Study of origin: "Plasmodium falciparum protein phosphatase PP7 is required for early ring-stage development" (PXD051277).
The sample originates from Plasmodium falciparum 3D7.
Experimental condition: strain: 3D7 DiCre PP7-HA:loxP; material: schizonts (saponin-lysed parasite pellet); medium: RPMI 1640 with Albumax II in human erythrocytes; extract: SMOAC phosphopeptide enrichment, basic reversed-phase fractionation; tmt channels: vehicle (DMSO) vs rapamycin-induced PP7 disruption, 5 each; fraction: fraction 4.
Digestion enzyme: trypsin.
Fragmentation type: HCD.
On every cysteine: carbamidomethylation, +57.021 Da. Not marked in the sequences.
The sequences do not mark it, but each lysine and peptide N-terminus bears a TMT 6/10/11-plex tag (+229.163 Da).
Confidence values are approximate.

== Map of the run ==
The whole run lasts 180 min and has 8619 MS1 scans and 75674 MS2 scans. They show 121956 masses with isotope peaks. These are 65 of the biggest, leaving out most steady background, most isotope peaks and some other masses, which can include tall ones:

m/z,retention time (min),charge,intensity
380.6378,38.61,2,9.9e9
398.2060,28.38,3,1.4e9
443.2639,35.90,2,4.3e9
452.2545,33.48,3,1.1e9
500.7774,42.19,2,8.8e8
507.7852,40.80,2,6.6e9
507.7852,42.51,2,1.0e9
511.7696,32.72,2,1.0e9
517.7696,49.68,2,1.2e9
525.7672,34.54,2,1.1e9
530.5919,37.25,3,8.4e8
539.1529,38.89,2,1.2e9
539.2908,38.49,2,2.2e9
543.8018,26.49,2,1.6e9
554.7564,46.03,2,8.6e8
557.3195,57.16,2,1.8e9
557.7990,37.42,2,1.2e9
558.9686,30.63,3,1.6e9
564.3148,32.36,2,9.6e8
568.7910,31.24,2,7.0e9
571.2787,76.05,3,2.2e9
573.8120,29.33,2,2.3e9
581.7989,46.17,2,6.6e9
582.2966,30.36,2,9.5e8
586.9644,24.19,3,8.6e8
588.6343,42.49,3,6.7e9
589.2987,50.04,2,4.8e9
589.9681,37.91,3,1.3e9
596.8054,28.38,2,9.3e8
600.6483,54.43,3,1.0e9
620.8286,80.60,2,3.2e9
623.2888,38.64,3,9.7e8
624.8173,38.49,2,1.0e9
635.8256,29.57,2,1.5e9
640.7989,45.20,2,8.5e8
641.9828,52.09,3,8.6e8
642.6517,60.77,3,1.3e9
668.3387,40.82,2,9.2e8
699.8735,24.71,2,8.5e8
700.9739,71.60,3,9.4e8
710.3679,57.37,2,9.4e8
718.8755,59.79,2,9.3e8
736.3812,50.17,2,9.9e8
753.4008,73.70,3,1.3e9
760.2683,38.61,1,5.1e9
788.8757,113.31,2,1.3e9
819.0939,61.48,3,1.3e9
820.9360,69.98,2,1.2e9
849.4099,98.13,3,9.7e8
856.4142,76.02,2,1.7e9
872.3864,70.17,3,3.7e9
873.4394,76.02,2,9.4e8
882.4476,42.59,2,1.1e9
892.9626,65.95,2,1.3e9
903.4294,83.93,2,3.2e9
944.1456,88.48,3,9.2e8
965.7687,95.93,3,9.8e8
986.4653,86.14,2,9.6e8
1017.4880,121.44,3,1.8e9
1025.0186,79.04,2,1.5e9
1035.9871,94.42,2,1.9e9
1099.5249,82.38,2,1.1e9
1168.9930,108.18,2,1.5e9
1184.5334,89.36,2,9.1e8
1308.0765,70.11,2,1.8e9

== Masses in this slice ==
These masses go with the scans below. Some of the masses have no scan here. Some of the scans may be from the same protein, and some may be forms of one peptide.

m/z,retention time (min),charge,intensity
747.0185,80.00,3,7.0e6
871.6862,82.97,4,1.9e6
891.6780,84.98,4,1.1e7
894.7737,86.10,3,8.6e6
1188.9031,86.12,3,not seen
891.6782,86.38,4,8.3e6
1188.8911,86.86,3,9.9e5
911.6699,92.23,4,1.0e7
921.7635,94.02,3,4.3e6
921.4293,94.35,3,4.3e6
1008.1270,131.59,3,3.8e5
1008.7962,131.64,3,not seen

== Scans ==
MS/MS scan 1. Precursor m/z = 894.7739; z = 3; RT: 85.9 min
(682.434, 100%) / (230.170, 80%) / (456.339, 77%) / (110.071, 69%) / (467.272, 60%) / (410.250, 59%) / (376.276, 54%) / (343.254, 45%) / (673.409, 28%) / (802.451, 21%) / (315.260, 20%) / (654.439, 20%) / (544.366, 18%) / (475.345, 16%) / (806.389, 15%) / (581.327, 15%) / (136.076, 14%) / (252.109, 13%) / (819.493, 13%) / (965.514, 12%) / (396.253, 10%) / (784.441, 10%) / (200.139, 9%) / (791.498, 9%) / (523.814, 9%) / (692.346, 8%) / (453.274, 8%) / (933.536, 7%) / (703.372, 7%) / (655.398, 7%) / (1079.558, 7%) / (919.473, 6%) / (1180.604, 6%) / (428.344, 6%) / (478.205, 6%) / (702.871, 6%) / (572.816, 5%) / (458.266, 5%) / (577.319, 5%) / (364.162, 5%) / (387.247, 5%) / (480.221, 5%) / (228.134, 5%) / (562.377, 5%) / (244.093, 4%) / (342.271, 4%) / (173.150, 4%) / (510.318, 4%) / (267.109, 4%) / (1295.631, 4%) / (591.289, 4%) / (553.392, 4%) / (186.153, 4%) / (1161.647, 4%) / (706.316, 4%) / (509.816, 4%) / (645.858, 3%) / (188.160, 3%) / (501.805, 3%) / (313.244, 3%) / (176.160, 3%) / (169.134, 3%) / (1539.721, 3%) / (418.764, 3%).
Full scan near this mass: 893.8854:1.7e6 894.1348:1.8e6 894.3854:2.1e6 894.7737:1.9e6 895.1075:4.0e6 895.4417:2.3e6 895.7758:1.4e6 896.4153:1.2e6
Proposed sequence: ILPEHNIDQDTNYEES[Phospho]VK - confident
Fragment matches: y1 376.276 | y2 475.345 | b1 343.254 | b2 456.339 | b3 553.392 | b4 682.434 | b5 819.493 | b5²⁺ 410.250 | b6 933.536 | b6²⁺ 467.272 | b7²⁺ 523.814 | b8 1161.647 | b8²⁺ 581.327 | b10²⁺ 702.871 | y3-H3PO4 544.366 | y4-H3PO4 673.409 | y5-H3PO4 802.451 | y6-H3PO4 965.514 | y7-H3PO4 1079.558 | y8-H3PO4 1180.604 | y9-H3PO4 1295.631 | b6-H2O²⁺ 458.266 | b8-NH3²⁺ 572.816 | a1 315.260 | a2 428.344 | a4 654.439 | a5 791.498 | NI-CO internal 200.139 | NI internal 228.134 | DQ internal 244.093 | HN internal 252.109 | EH internal 267.109 | PEH internal 364.162 | PEHN internal 478.205 | HNID internal 480.221 | PEHNI internal 591.289 | PEHNID internal 706.316 | Imm-H 110.071 | Imm-Y 136.076 | whole tag 230.170 | b10²⁺ iso1 703.372

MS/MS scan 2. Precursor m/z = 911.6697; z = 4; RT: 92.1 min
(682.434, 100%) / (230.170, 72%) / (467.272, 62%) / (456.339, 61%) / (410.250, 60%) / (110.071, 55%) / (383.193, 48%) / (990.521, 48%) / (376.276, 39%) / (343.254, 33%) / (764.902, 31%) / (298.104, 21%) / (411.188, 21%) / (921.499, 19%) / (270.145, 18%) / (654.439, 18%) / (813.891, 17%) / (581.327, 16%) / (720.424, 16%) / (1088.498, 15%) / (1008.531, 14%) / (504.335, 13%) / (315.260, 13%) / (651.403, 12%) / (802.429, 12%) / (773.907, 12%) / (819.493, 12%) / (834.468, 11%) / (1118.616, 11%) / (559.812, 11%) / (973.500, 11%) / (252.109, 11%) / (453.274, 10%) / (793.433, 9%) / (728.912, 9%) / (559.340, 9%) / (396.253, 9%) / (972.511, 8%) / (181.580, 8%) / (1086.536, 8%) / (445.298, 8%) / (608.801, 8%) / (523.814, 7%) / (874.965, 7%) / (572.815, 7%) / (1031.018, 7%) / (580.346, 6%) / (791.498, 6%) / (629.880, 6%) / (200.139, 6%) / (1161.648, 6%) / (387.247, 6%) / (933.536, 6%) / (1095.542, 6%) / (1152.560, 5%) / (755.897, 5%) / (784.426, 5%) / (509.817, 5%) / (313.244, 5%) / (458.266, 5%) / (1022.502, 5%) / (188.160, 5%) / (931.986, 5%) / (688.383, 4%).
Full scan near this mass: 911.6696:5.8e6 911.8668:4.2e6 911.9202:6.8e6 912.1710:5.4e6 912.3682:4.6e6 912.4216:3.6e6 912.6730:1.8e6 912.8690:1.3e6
Proposed sequence: ILPEHNIDQDT[Phospho]NYEES[Phospho]VKNENS[Phospho]K - tentative or ILPEHNIDQDTNY[Phospho]EES[Phospho]VKNENS[Phospho]K - doubtful or ILPEHNIDQDT[Phospho]NY[Phospho]EESVKNENS[Phospho]K - doubtful
Fragment matches (first sequence): y1 376.276 | b1 343.254 | b2 456.339 | b4 682.434 | b5 819.493 | b5²⁺ 410.250 | b6 933.536 | b6²⁺ 467.272 | b7²⁺ 523.814 | b8 1161.648 | b8²⁺ 581.327 | y2-H3PO4 445.298 | y3-H3PO4 559.340 | y4-H3PO4 688.383 | y5-H3PO4 802.429 | y6-H3PO4²⁺ 580.346 | y7-H3PO4²⁺ 629.880 | b6-H2O²⁺ 458.266 | b8-NH3²⁺ 572.815 | a1 315.260 | a4 654.439 | a5 791.498 | HN internal 252.109 | Imm-H 110.071 | whole tag 230.170

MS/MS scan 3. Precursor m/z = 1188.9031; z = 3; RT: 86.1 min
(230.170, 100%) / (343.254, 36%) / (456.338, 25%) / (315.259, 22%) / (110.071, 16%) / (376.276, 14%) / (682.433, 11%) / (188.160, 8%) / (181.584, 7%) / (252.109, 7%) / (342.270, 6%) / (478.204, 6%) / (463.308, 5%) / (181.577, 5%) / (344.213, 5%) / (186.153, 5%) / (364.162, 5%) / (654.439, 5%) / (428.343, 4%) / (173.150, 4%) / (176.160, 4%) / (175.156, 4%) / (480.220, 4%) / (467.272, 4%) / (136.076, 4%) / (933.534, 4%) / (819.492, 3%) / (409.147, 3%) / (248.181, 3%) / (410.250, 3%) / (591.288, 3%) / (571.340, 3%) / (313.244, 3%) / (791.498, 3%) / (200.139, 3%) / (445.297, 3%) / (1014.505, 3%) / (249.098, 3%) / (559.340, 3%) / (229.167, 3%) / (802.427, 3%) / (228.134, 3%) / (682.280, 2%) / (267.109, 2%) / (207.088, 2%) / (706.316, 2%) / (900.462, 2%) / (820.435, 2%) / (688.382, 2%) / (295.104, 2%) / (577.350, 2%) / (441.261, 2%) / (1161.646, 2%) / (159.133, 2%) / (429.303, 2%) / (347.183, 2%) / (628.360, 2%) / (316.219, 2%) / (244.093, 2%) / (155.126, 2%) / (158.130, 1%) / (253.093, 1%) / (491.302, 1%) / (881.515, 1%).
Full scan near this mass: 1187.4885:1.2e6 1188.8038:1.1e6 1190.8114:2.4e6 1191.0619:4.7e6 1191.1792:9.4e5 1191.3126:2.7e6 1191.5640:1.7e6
Proposed sequence: ILPEHNIDQDT[Phospho]NYEES[Phospho]VKNENSK isolated at M+1 - doubtful or ILPEHNIDQDTNY[Phospho]EES[Phospho]VKNENSK isolated at M+1 - doubtful or ILPEHNIDQDT[Phospho]NY[Phospho]EESVKNENSK isolated at M+1 - doubtful
Fragment matches (first sequence): y1 376.276 | y2 463.308 | y3 577.350 | y5 820.435 | b1 343.254 | b2 456.338 | b4 682.433 | b5 819.492 | b5²⁺ 410.250 | b6 933.534 | b6²⁺ 467.272 | b8 1161.646 | y2-H2O 445.297 | y3-H2O 559.340 | y4-H2O 688.382 | y5-H2O 802.427 | a1 315.259 | a2 428.343 | a4 654.439 | a5 791.498 | NI-CO internal 200.139 | NI internal 228.134 | DQ internal 244.093 | EH-H2O internal 249.098 | HN internal 252.109 | EH internal 267.109 | PEH internal 364.162 | PEHN internal 478.204 | HNID internal 480.220 | PEHNI internal 591.288 | PEHNID internal 706.316 | Imm-H 110.071 | Imm-Y 136.076 | whole tag 230.170

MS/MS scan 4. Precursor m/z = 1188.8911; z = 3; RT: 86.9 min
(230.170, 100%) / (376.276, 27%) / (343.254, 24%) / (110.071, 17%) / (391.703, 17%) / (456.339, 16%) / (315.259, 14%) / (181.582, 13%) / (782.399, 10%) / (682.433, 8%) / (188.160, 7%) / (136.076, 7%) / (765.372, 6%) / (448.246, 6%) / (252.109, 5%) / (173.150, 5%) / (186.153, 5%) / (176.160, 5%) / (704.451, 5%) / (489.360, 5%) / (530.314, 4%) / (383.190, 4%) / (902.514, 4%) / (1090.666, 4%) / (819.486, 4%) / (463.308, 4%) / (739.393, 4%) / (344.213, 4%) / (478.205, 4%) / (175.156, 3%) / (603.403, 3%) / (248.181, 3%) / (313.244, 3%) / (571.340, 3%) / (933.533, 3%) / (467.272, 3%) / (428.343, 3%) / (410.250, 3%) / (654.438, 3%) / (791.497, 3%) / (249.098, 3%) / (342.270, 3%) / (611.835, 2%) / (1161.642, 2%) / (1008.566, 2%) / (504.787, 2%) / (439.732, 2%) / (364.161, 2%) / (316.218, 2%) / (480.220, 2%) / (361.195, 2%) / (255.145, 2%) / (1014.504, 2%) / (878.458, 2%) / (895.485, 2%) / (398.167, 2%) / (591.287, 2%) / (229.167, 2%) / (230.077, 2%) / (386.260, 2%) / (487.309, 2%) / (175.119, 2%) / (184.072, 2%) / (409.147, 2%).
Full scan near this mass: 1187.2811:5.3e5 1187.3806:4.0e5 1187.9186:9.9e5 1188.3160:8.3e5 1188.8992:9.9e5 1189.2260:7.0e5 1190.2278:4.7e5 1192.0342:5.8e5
Proposed sequence: ILPEHNIDQDT[Phospho]N[Deamidated]Y[Phospho]EESVKNENSK - doubtful or ILPEHNIDQDT[Phospho]NY[Phospho]EESVKN[Deamidated]ENSK - doubtful or ILPEHNIDQDTNY[Phospho]EES[Phospho]VKNENSK isolated at M+1 - doubtful or ILPEHNIDQDT[Phospho]NYEES[Phospho]VKNENSK isolated at M+1 - doubtful
Fragment matches (first sequence): y1 376.276 | y2 463.308 | b1 343.254 | b2 456.339 | b4 682.433 | b5 819.486 | b5²⁺ 410.250 | b6 933.533 | b6²⁺ 467.272 | b8 1161.642 | a1 315.259 | a2 428.343 | a4 654.438 | a5 791.497 | PEH internal 364.161 | PEHN internal 478.205 | HNID internal 480.220 | PEHNI internal 591.287 | Imm-H 110.071 | Imm-Y 136.076 | whole tag 230.170

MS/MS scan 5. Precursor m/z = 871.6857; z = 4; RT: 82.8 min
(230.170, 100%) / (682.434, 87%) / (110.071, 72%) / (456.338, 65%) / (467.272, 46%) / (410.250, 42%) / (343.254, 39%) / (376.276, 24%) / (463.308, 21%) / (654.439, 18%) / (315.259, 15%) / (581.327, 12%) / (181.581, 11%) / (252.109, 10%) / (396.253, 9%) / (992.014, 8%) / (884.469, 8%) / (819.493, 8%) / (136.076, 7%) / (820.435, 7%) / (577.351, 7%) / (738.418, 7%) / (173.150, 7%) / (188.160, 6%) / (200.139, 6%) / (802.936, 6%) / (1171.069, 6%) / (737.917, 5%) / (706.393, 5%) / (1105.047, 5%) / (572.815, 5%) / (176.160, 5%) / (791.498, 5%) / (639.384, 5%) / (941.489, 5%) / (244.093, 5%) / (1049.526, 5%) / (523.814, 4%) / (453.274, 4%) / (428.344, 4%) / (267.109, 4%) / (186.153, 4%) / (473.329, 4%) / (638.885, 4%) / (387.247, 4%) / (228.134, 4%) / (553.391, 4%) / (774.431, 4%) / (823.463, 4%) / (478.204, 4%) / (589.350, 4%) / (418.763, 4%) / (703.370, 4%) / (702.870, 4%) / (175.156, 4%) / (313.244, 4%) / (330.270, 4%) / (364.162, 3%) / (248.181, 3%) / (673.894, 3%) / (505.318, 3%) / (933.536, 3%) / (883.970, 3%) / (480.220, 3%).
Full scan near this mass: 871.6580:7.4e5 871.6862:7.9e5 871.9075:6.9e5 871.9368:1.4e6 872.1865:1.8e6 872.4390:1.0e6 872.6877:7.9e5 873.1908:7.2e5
Relative to scan 1, the neutral mass is about 801.41 Da heavier. Recurring here: that scan's b5, b5²⁺, b6, b6²⁺, b7²⁺, b8²⁺, b10²⁺ and y1.
Proposed sequence: ILPEHNIDQDTNYEES[Phospho]VKNENSK - fairly confident
Fragment matches: y1 376.276 | y2 463.308 | y3 577.351 | y4 706.393 | y5 820.435 | y6²⁺ 589.350 | y7²⁺ 638.885 | b1 343.254 | b2 456.338 | b3 553.391 | b4 682.434 | b5 819.493 | b5²⁺ 410.250 | b6 933.536 | b6²⁺ 467.272 | b7²⁺ 523.814 | b8²⁺ 581.327 | b10²⁺ 702.870 | y9-H3PO4²⁺ 737.917 | y11-H3PO4²⁺ 883.970 | b8-NH3²⁺ 572.815 | a1 315.259 | a2 428.344 | a4 654.439 | a5 791.498 | NI-CO internal 200.139 | NI internal 228.134 | DQ internal 244.093 | HN internal 252.109 | EH internal 267.109 | PEH internal 364.162 | PEHN internal 478.204 | HNID internal 480.220 | Imm-H 110.071 | Imm-Y 136.076 | whole tag 230.170 | y7²⁺ iso1 639.384 | b10²⁺ iso1 703.370 | y9-H3PO4²⁺ iso1 738.418

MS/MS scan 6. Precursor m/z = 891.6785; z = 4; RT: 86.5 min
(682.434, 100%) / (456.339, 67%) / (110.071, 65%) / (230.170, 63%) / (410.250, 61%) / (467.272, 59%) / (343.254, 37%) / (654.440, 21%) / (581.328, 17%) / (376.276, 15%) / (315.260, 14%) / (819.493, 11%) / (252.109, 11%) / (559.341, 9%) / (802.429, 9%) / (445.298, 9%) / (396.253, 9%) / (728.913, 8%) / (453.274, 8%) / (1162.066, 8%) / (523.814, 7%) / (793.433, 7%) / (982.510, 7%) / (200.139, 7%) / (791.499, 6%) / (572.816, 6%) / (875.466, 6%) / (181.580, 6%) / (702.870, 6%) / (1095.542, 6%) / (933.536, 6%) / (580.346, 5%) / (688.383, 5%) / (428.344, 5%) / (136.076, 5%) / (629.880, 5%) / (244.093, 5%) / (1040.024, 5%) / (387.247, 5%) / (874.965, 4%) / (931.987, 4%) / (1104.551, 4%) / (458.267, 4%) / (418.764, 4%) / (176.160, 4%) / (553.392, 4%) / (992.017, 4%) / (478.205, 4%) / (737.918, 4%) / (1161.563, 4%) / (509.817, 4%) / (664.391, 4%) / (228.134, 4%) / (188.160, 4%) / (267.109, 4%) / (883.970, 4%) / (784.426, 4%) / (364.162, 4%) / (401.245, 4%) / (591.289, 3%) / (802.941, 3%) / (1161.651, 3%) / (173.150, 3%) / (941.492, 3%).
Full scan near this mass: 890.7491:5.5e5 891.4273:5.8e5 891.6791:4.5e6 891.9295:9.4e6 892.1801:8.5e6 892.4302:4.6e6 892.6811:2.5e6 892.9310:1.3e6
Against scan 5, this peptide measures about 79.97 Da heavier. The peaks in common include scan 5's b5, b5²⁺, b6, b6²⁺, b7²⁺, b8²⁺, b10²⁺ and y1.
Proposed sequence: ILPEHNIDQDT[Phospho]NYEESVKNENS[Phospho]K - leaning or ILPEHNIDQDTNY[Phospho]EESVKNENS[Phospho]K - doubtful or ILPEHNIDQDTNYEES[Phospho]VKNENS[Phospho]K - doubtful
Fragment matches (first sequence): y1 376.276 | b1 343.254 | b2 456.339 | b3 553.392 | b4 682.434 | b5 819.493 | b5²⁺ 410.250 | b6 933.536 | b6²⁺ 467.272 | b7²⁺ 523.814 | b8 1161.651 | b8²⁺ 581.328 | b10²⁺ 702.870 | y2-H3PO4 445.298 | y3-H3PO4 559.341 | y4-H3PO4 688.383 | y5-H3PO4 802.429 | y6-H3PO4²⁺ 580.346 | y7-H3PO4²⁺ 629.880 | y9-H3PO4²⁺ 737.918 | y11-H3PO4²⁺ 883.970 | b5-H2O²⁺ 401.245 | b6-H2O²⁺ 458.267 | b8-NH3²⁺ 572.816 | a1 315.260 | a2 428.344 | a4 654.440 | a5 791.499 | NI-CO internal 200.139 | NI internal 228.134 | DQ internal 244.093 | HN internal 252.109 | EH internal 267.109 | PEH internal 364.162 | PEHN internal 478.205 | PEHNI internal 591.289 | Imm-H 110.071 | Imm-Y 136.076 | whole tag 230.170

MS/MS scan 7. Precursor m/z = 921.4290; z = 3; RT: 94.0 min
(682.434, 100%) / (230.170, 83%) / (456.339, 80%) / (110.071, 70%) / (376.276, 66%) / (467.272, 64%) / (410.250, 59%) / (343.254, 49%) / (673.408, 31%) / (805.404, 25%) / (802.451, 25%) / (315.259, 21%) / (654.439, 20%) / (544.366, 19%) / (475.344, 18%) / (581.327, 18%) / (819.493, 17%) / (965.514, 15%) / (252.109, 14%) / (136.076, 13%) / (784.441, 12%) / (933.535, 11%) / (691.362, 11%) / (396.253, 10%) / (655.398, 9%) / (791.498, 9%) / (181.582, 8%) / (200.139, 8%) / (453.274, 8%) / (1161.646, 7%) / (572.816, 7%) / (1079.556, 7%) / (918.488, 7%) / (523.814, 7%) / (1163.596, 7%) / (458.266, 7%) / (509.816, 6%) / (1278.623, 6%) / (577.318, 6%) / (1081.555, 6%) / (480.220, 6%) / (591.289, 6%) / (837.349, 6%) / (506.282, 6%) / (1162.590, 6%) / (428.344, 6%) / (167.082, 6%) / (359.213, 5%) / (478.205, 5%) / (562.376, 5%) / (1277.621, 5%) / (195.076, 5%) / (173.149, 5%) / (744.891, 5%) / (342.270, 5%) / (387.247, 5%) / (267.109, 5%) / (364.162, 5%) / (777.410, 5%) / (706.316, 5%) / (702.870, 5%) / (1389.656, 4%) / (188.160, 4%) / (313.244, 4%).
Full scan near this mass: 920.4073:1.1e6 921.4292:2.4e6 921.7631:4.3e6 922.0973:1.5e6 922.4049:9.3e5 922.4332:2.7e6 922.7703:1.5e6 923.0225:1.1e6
Relative to scan 1, this peptide measures about 79.97 Da heavier. The peaks in common include that scan's b6, b6²⁺, b7²⁺, b8, b8²⁺, b10²⁺, y1 and y2.
Proposed sequence: ILPEHNIDQDT[Phospho]NYEES[Phospho]VK - confident
Fragment matches: y1 376.276 | y2 475.344 | b1 343.254 | b2 456.339 | b4 682.434 | b5 819.493 | b5²⁺ 410.250 | b6 933.535 | b6²⁺ 467.272 | b7²⁺ 523.814 | b8 1161.646 | b8²⁺ 581.327 | b10²⁺ 702.870 | y3-H3PO4 544.366 | y4-H3PO4 673.408 | y5-H3PO4 802.451 | y6-H3PO4 965.514 | y7-H3PO4 1079.556 | b6-H2O²⁺ 458.266 | b8-NH3²⁺ 572.816 | a1 315.259 | a2 428.344 | a4 654.439 | a5 791.498 | HN internal 252.109 | EH internal 267.109 | PEH internal 364.162 | PEHN internal 478.205 | HNID internal 480.220 | PEHNI internal 591.289 | PEHNID internal 706.316 | Imm-H 110.071 | Imm-Y 136.076 | whole tag 230.170

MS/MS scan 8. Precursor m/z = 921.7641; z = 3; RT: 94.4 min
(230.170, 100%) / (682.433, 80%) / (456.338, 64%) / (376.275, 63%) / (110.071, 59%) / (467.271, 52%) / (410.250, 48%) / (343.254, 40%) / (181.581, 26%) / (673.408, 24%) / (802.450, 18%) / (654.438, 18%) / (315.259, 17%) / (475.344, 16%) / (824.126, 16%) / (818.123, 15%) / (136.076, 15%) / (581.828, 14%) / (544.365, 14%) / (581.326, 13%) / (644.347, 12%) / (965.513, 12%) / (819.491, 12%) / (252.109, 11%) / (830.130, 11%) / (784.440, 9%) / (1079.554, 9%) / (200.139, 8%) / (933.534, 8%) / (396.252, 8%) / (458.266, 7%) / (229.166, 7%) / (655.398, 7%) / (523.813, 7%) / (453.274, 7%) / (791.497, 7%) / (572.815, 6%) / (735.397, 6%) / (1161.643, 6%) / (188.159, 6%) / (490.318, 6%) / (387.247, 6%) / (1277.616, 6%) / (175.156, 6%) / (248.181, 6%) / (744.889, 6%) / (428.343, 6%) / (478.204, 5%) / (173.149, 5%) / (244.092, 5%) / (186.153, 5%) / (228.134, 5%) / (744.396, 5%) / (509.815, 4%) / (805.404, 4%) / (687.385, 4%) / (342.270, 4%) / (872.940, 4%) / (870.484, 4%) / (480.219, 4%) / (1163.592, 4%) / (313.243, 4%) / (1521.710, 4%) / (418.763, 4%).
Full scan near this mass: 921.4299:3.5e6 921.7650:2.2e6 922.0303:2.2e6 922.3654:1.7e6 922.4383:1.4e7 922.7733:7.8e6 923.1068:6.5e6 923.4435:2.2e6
Proposed sequence: ILPEHNIDQDT[Phospho]NYEES[Phospho]VK isolated at M+1 - confident
Fragment matches: y1 376.275 | y2 475.344 | b1 343.254 | b2 456.338 | b4 682.433 | b5 819.491 | b5²⁺ 410.250 | b6 933.534 | b6²⁺ 467.271 | b7²⁺ 523.813 | b8 1161.643 | b8²⁺ 581.326 | y3-H3PO4 544.365 | y4-H3PO4 673.408 | y5-H3PO4 802.450 | y6-H3PO4 965.513 | y7-H3PO4 1079.554 | b6-H2O²⁺ 458.266 | b8-NH3²⁺ 572.815 | a1 315.259 | a2 428.343 | a4 654.438 | a5 791.497 | NI-CO internal 200.139 | NI internal 228.134 | DQ internal 244.092 | HN internal 252.109 | PEHN internal 478.204 | HNID internal 480.219 | Imm-H 110.071 | Imm-Y 136.076 | whole tag 230.170 | b8²⁺ iso1 581.828

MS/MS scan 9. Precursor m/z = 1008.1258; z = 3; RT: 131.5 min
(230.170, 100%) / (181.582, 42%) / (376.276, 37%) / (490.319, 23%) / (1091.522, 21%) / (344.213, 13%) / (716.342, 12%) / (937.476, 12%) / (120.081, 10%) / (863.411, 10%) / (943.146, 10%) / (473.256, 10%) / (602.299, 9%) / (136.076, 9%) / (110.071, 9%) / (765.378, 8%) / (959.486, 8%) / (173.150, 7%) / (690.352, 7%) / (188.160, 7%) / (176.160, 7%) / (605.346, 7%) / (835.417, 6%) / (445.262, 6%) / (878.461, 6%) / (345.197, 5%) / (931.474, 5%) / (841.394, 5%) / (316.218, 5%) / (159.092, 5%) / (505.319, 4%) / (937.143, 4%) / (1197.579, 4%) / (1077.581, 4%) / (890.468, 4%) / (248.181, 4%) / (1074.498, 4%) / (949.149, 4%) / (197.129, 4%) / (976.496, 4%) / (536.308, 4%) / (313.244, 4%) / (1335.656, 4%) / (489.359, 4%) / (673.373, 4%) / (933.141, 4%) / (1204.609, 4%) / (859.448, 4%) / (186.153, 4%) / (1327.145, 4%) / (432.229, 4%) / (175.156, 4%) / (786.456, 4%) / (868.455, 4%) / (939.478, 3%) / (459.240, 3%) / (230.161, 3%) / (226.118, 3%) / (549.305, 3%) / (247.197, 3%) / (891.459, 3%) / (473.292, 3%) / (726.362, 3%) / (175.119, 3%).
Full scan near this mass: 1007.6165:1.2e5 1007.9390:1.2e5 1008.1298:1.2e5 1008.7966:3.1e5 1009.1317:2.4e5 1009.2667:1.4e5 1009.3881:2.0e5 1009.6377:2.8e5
Proposed sequence: NEENFLDLS[Phospho]SIRSS[Phospho]YLCDNK - doubtful or NEENFLDLS[Phospho]SIRS[Phospho]SYLCDNK - doubtful or NEENFLDLSS[Phospho]IRSS[Phospho]YLCDNK - doubtful or NEENFLDLSS[Phospho]IRS[Phospho]SYLCDNK - doubtful
Fragment matches (first sequence): y1 376.276 | y2 490.319 | y3 605.346 | y4 765.378 | y5 878.461 | b1 344.213 | b2 473.256 | b3 602.299 | b4 716.342 | b5 863.411 | b6 976.496 | b7 1091.522 | b8 1204.609 | y2-NH3 473.292 | y8-H3PO4 1197.579 | b7-NH3 1074.498 | a1 316.218 | a2 445.262 | a5 835.417 | Imm-F 120.081 | Imm-Y 136.076 | whole tag 230.170

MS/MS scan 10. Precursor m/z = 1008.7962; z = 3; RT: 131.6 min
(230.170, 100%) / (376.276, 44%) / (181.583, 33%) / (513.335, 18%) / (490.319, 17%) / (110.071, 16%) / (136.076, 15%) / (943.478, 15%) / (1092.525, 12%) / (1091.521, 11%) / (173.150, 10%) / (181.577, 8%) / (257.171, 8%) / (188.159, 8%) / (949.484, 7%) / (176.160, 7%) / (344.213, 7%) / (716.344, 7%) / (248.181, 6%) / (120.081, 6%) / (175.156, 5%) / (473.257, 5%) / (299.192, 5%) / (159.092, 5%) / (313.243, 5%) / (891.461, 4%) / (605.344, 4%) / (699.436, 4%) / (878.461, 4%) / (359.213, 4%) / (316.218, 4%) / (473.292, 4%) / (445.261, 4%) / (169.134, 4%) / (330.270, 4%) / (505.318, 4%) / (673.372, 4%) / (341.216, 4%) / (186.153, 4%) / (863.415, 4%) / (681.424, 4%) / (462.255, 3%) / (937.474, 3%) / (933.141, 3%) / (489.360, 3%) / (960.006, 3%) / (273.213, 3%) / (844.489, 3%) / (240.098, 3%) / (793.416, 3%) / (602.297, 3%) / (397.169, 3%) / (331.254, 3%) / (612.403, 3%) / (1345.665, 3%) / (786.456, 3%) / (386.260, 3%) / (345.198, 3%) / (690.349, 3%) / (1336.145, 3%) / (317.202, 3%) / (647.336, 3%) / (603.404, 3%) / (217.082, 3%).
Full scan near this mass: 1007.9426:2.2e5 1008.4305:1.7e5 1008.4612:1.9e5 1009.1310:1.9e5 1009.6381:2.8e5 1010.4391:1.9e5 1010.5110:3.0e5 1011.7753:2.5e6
Proposed sequence: NEENFLDLSSIRS[Phospho]S[Phospho]YLCDNK isolated at M+2 - doubtful or NEENFLDLSS[Phospho]IRS[Phospho]SYLCDNK isolated at M+2 - doubtful or NEENFLDLSSIRS[Phospho]SY[Phospho]LCDNK isolated at M+2 - doubtful or NEENFLDLSSIRSS[Phospho]Y[Phospho]LCDNK isolated at M+2 - doubtful
Fragment matches (first sequence): y1 376.276 | y2 490.319 | y3 605.344 | y5 878.461 | b1 344.213 | b2 473.257 | b3 602.297 | b4 716.344 | b5 863.415 | b7 1091.521 | y2-NH3 473.292 | a1 316.218 | a2 445.261 | Imm-F 120.081 | Imm-Y 136.076 | whole tag 230.170 | b7 iso1 1092.525

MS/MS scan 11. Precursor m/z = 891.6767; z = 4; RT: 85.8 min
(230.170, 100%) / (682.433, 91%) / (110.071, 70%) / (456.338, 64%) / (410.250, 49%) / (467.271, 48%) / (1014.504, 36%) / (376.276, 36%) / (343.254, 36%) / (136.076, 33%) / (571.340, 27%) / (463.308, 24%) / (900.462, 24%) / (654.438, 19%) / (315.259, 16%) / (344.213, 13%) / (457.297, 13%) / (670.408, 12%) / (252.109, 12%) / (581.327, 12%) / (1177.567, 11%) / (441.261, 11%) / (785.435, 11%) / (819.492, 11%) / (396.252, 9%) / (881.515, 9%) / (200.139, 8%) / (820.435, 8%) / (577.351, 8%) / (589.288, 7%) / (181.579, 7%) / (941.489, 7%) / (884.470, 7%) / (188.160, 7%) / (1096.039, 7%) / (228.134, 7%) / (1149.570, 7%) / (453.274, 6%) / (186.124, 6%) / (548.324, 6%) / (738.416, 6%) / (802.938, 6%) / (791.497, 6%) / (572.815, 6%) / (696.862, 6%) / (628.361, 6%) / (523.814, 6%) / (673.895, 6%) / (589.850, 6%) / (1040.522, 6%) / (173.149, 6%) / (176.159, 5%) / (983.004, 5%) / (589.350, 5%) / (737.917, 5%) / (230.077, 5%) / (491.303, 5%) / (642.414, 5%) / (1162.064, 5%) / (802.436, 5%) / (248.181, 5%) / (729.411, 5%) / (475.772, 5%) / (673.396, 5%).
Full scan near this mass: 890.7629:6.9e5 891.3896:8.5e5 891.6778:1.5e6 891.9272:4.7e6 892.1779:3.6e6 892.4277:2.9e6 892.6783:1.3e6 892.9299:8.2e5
Against scan 5, this peptide measures about 79.96 Da heavier. Shared peaks include that scan's b6²⁺, b7²⁺, b8²⁺, y1, y2, y3, y5 and y6²⁺.
Proposed sequence: ILPEHNIDQDT[Phospho]NYEES[Phospho]VKNENSK - leaning or ILPEHNIDQDTNY[Phospho]EES[Phospho]VKNENSK - doubtful
Fragment matches (first sequence): y1 376.276 | y2 463.308 | y3 577.351 | y5 820.435 | y6²⁺ 589.350 | b1 343.254 | b2 456.338 | b4 682.433 | b5 819.492 | b5²⁺ 410.250 | b6²⁺ 467.271 | b7²⁺ 523.814 | b8²⁺ 581.327 | y8-H3PO4²⁺ 673.396 | y9-H3PO4²⁺ 737.917 | b8-NH3²⁺ 572.815 | a1 315.259 | a4 654.438 | a5 791.497 | NI-CO internal 200.139 | NI internal 228.134 | HN internal 252.109 | Imm-H 110.071 | Imm-Y 136.076 | whole tag 230.170 | y6²⁺ iso1 589.850 | y8-H3PO4²⁺ iso1 673.895 | y9-H3PO4²⁺ iso1 738.416

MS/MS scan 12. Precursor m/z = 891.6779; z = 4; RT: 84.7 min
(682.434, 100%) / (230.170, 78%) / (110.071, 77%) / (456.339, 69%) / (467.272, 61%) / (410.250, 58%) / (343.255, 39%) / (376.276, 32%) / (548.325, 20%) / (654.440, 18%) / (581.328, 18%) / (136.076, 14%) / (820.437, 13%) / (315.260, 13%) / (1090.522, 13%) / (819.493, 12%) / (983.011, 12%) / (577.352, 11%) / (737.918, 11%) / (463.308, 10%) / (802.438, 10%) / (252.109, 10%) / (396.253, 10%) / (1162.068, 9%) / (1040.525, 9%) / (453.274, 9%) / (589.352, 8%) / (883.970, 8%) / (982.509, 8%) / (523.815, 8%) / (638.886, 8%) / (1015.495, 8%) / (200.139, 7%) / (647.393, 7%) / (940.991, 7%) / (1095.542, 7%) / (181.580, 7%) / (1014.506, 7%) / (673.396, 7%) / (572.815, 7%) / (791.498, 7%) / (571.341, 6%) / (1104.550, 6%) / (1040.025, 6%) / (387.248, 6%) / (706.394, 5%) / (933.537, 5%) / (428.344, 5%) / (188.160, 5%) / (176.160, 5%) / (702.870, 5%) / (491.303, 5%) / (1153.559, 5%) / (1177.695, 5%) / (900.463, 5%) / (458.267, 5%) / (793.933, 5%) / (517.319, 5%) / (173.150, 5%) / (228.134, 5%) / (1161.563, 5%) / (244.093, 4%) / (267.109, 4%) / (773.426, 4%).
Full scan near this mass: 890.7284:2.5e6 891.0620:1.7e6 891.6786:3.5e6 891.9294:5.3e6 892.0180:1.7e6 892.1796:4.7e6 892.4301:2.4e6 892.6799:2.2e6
Compared with scan 5, the neutral mass is about 79.97 Da heavier. Shared peaks include that scan's b10²⁺, y1, y2, y3, y4, y5, y6²⁺ and y7²⁺.
Proposed sequence: ILPEHNIDQDT[Phospho]NYEES[Phospho]VKNENSK - fairly confident
Fragment matches: y1 376.276 | y2 463.308 | y3 577.352 | y4 706.394 | y5 820.437 | y6 1177.695 | y6²⁺ 589.352 | y7²⁺ 638.886 | b1 343.255 | b2 456.339 | b4 682.434 | b5 819.493 | b5²⁺ 410.250 | b6 933.537 | b6²⁺ 467.272 | b7²⁺ 523.815 | b8²⁺ 581.328 | b10²⁺ 702.870 | y8-H3PO4²⁺ 673.396 | y9-H3PO4²⁺ 737.918 | y11-H3PO4²⁺ 883.970 | y12-H3PO4²⁺ 940.991 | b6-H2O²⁺ 458.267 | b8-NH3²⁺ 572.815 | a1 315.260 | a2 428.344 | a4 654.440 | a5 791.498 | NI-CO internal 200.139 | NI internal 228.134 | DQ internal 244.093 | HN internal 252.109 | EH internal 267.109 | Imm-H 110.071 | Imm-Y 136.076 | whole tag 230.170

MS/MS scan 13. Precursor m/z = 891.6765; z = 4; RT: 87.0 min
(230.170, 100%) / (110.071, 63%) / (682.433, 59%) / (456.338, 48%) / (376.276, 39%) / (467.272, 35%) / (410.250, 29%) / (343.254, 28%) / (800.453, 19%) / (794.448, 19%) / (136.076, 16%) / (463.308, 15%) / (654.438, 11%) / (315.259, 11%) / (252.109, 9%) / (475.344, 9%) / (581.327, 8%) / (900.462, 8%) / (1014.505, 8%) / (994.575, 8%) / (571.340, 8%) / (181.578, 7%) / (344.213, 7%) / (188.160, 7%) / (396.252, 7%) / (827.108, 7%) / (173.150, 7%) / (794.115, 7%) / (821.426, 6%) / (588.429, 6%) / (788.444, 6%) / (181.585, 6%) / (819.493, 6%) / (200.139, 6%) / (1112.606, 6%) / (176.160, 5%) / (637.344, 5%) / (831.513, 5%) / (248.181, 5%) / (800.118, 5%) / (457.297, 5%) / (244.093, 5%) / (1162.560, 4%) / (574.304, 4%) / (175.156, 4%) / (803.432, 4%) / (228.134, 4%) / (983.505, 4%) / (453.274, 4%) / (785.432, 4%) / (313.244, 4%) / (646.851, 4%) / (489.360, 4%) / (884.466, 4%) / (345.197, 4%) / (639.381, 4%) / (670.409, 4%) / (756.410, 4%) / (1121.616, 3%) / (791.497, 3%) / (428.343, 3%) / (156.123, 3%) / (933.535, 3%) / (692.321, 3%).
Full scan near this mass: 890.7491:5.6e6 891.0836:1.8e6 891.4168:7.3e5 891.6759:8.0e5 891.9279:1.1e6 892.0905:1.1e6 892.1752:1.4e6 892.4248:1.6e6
Proposed sequence: ILPEHNIDQDT[Phospho]NYEES[Phospho]VKNENSK - doubtful or ILPEHNIDQDTNY[Phospho]EES[Phospho]VKNENSK - doubtful or ILPEHNIDQDT[Phospho]NY[Phospho]EESVKNENSK - doubtful
Fragment matches (first sequence): y1 376.276 | y2 463.308 | b1 343.254 | b2 456.338 | b4 682.433 | b5 819.493 | b5²⁺ 410.250 | b6 933.535 | b6²⁺ 467.272 | b8²⁺ 581.327 | a1 315.259 | a2 428.343 | a4 654.438 | a5 791.497 | NI-CO internal 200.139 | NI internal 228.134 | DQ internal 244.093 | HN internal 252.109 | Imm-H 110.071 | Imm-Y 136.076 | whole tag 230.170

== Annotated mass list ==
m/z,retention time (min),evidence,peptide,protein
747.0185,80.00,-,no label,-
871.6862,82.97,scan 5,ILPEHNIDQDTNYEES[Phospho]VKNENSK,"Triose or hexose phosphate/phosphate translocator, putative (Q8I5M4)"
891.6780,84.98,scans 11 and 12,ILPEHNIDQDT[Phospho]NYEES[Phospho]VKNENSK,"Triose or hexose phosphate/phosphate translocator, putative (Q8I5M4)"
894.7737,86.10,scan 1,ILPEHNIDQDTNYEES[Phospho]VK,"Triose or hexose phosphate/phosphate translocator, putative (Q8I5M4)"
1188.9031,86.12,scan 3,ILPEHNIDQDT[Phospho]NYEES[Phospho]VKNENSK isolated at M+1 (site uncertain),"Triose or hexose phosphate/phosphate translocator, putative (Q8I5M4)"
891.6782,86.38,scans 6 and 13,ILPEHNIDQDT[Phospho]NYEESVKNENS[Phospho]K (site uncertain),"Triose or hexose phosphate/phosphate translocator, putative (Q8I5M4)"
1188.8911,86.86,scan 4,ILPEHNIDQDT[Phospho]N[Deamidated]Y[Phospho]EESVKNENSK (only a guess),"Triose or hexose phosphate/phosphate translocator, putative (Q8I5M4), if the peptide is right"
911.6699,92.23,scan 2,ILPEHNIDQDT[Phospho]NYEES[Phospho]VKNENS[Phospho]K (site uncertain),"Triose or hexose phosphate/phosphate translocator, putative (Q8I5M4)"
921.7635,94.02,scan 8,ILPEHNIDQDT[Phospho]NYEES[Phospho]VK isolated at M+1,"Triose or hexose phosphate/phosphate translocator, putative (Q8I5M4)"
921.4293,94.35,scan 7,ILPEHNIDQDT[Phospho]NYEES[Phospho]VK,"Triose or hexose phosphate/phosphate translocator, putative (Q8I5M4)"
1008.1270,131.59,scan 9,NEENFLDLS[Phospho]SIRSS[Phospho]YLCDNK (site uncertain),"Triose or hexose phosphate/phosphate translocator, putative (Q8I5M4)"
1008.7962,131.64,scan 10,NEENFLDLSSIRS[Phospho]S[Phospho]YLCDNK isolated at M+2 (only a guess),"Triose or hexose phosphate/phosphate translocator, putative (Q8I5M4), if the peptide is right"

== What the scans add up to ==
- Scans 1, 2, 3, 5, 6, 7, 8, 9, 11, 12 and 13: 3 peptides of Triose or hexose phosphate/phosphate translocator, putative (PF3D7_1218400, Q8I5M4). These scans cover residues 75-94 and 119-141 of its 478 residues. Scans 4 and 10 may belong here too.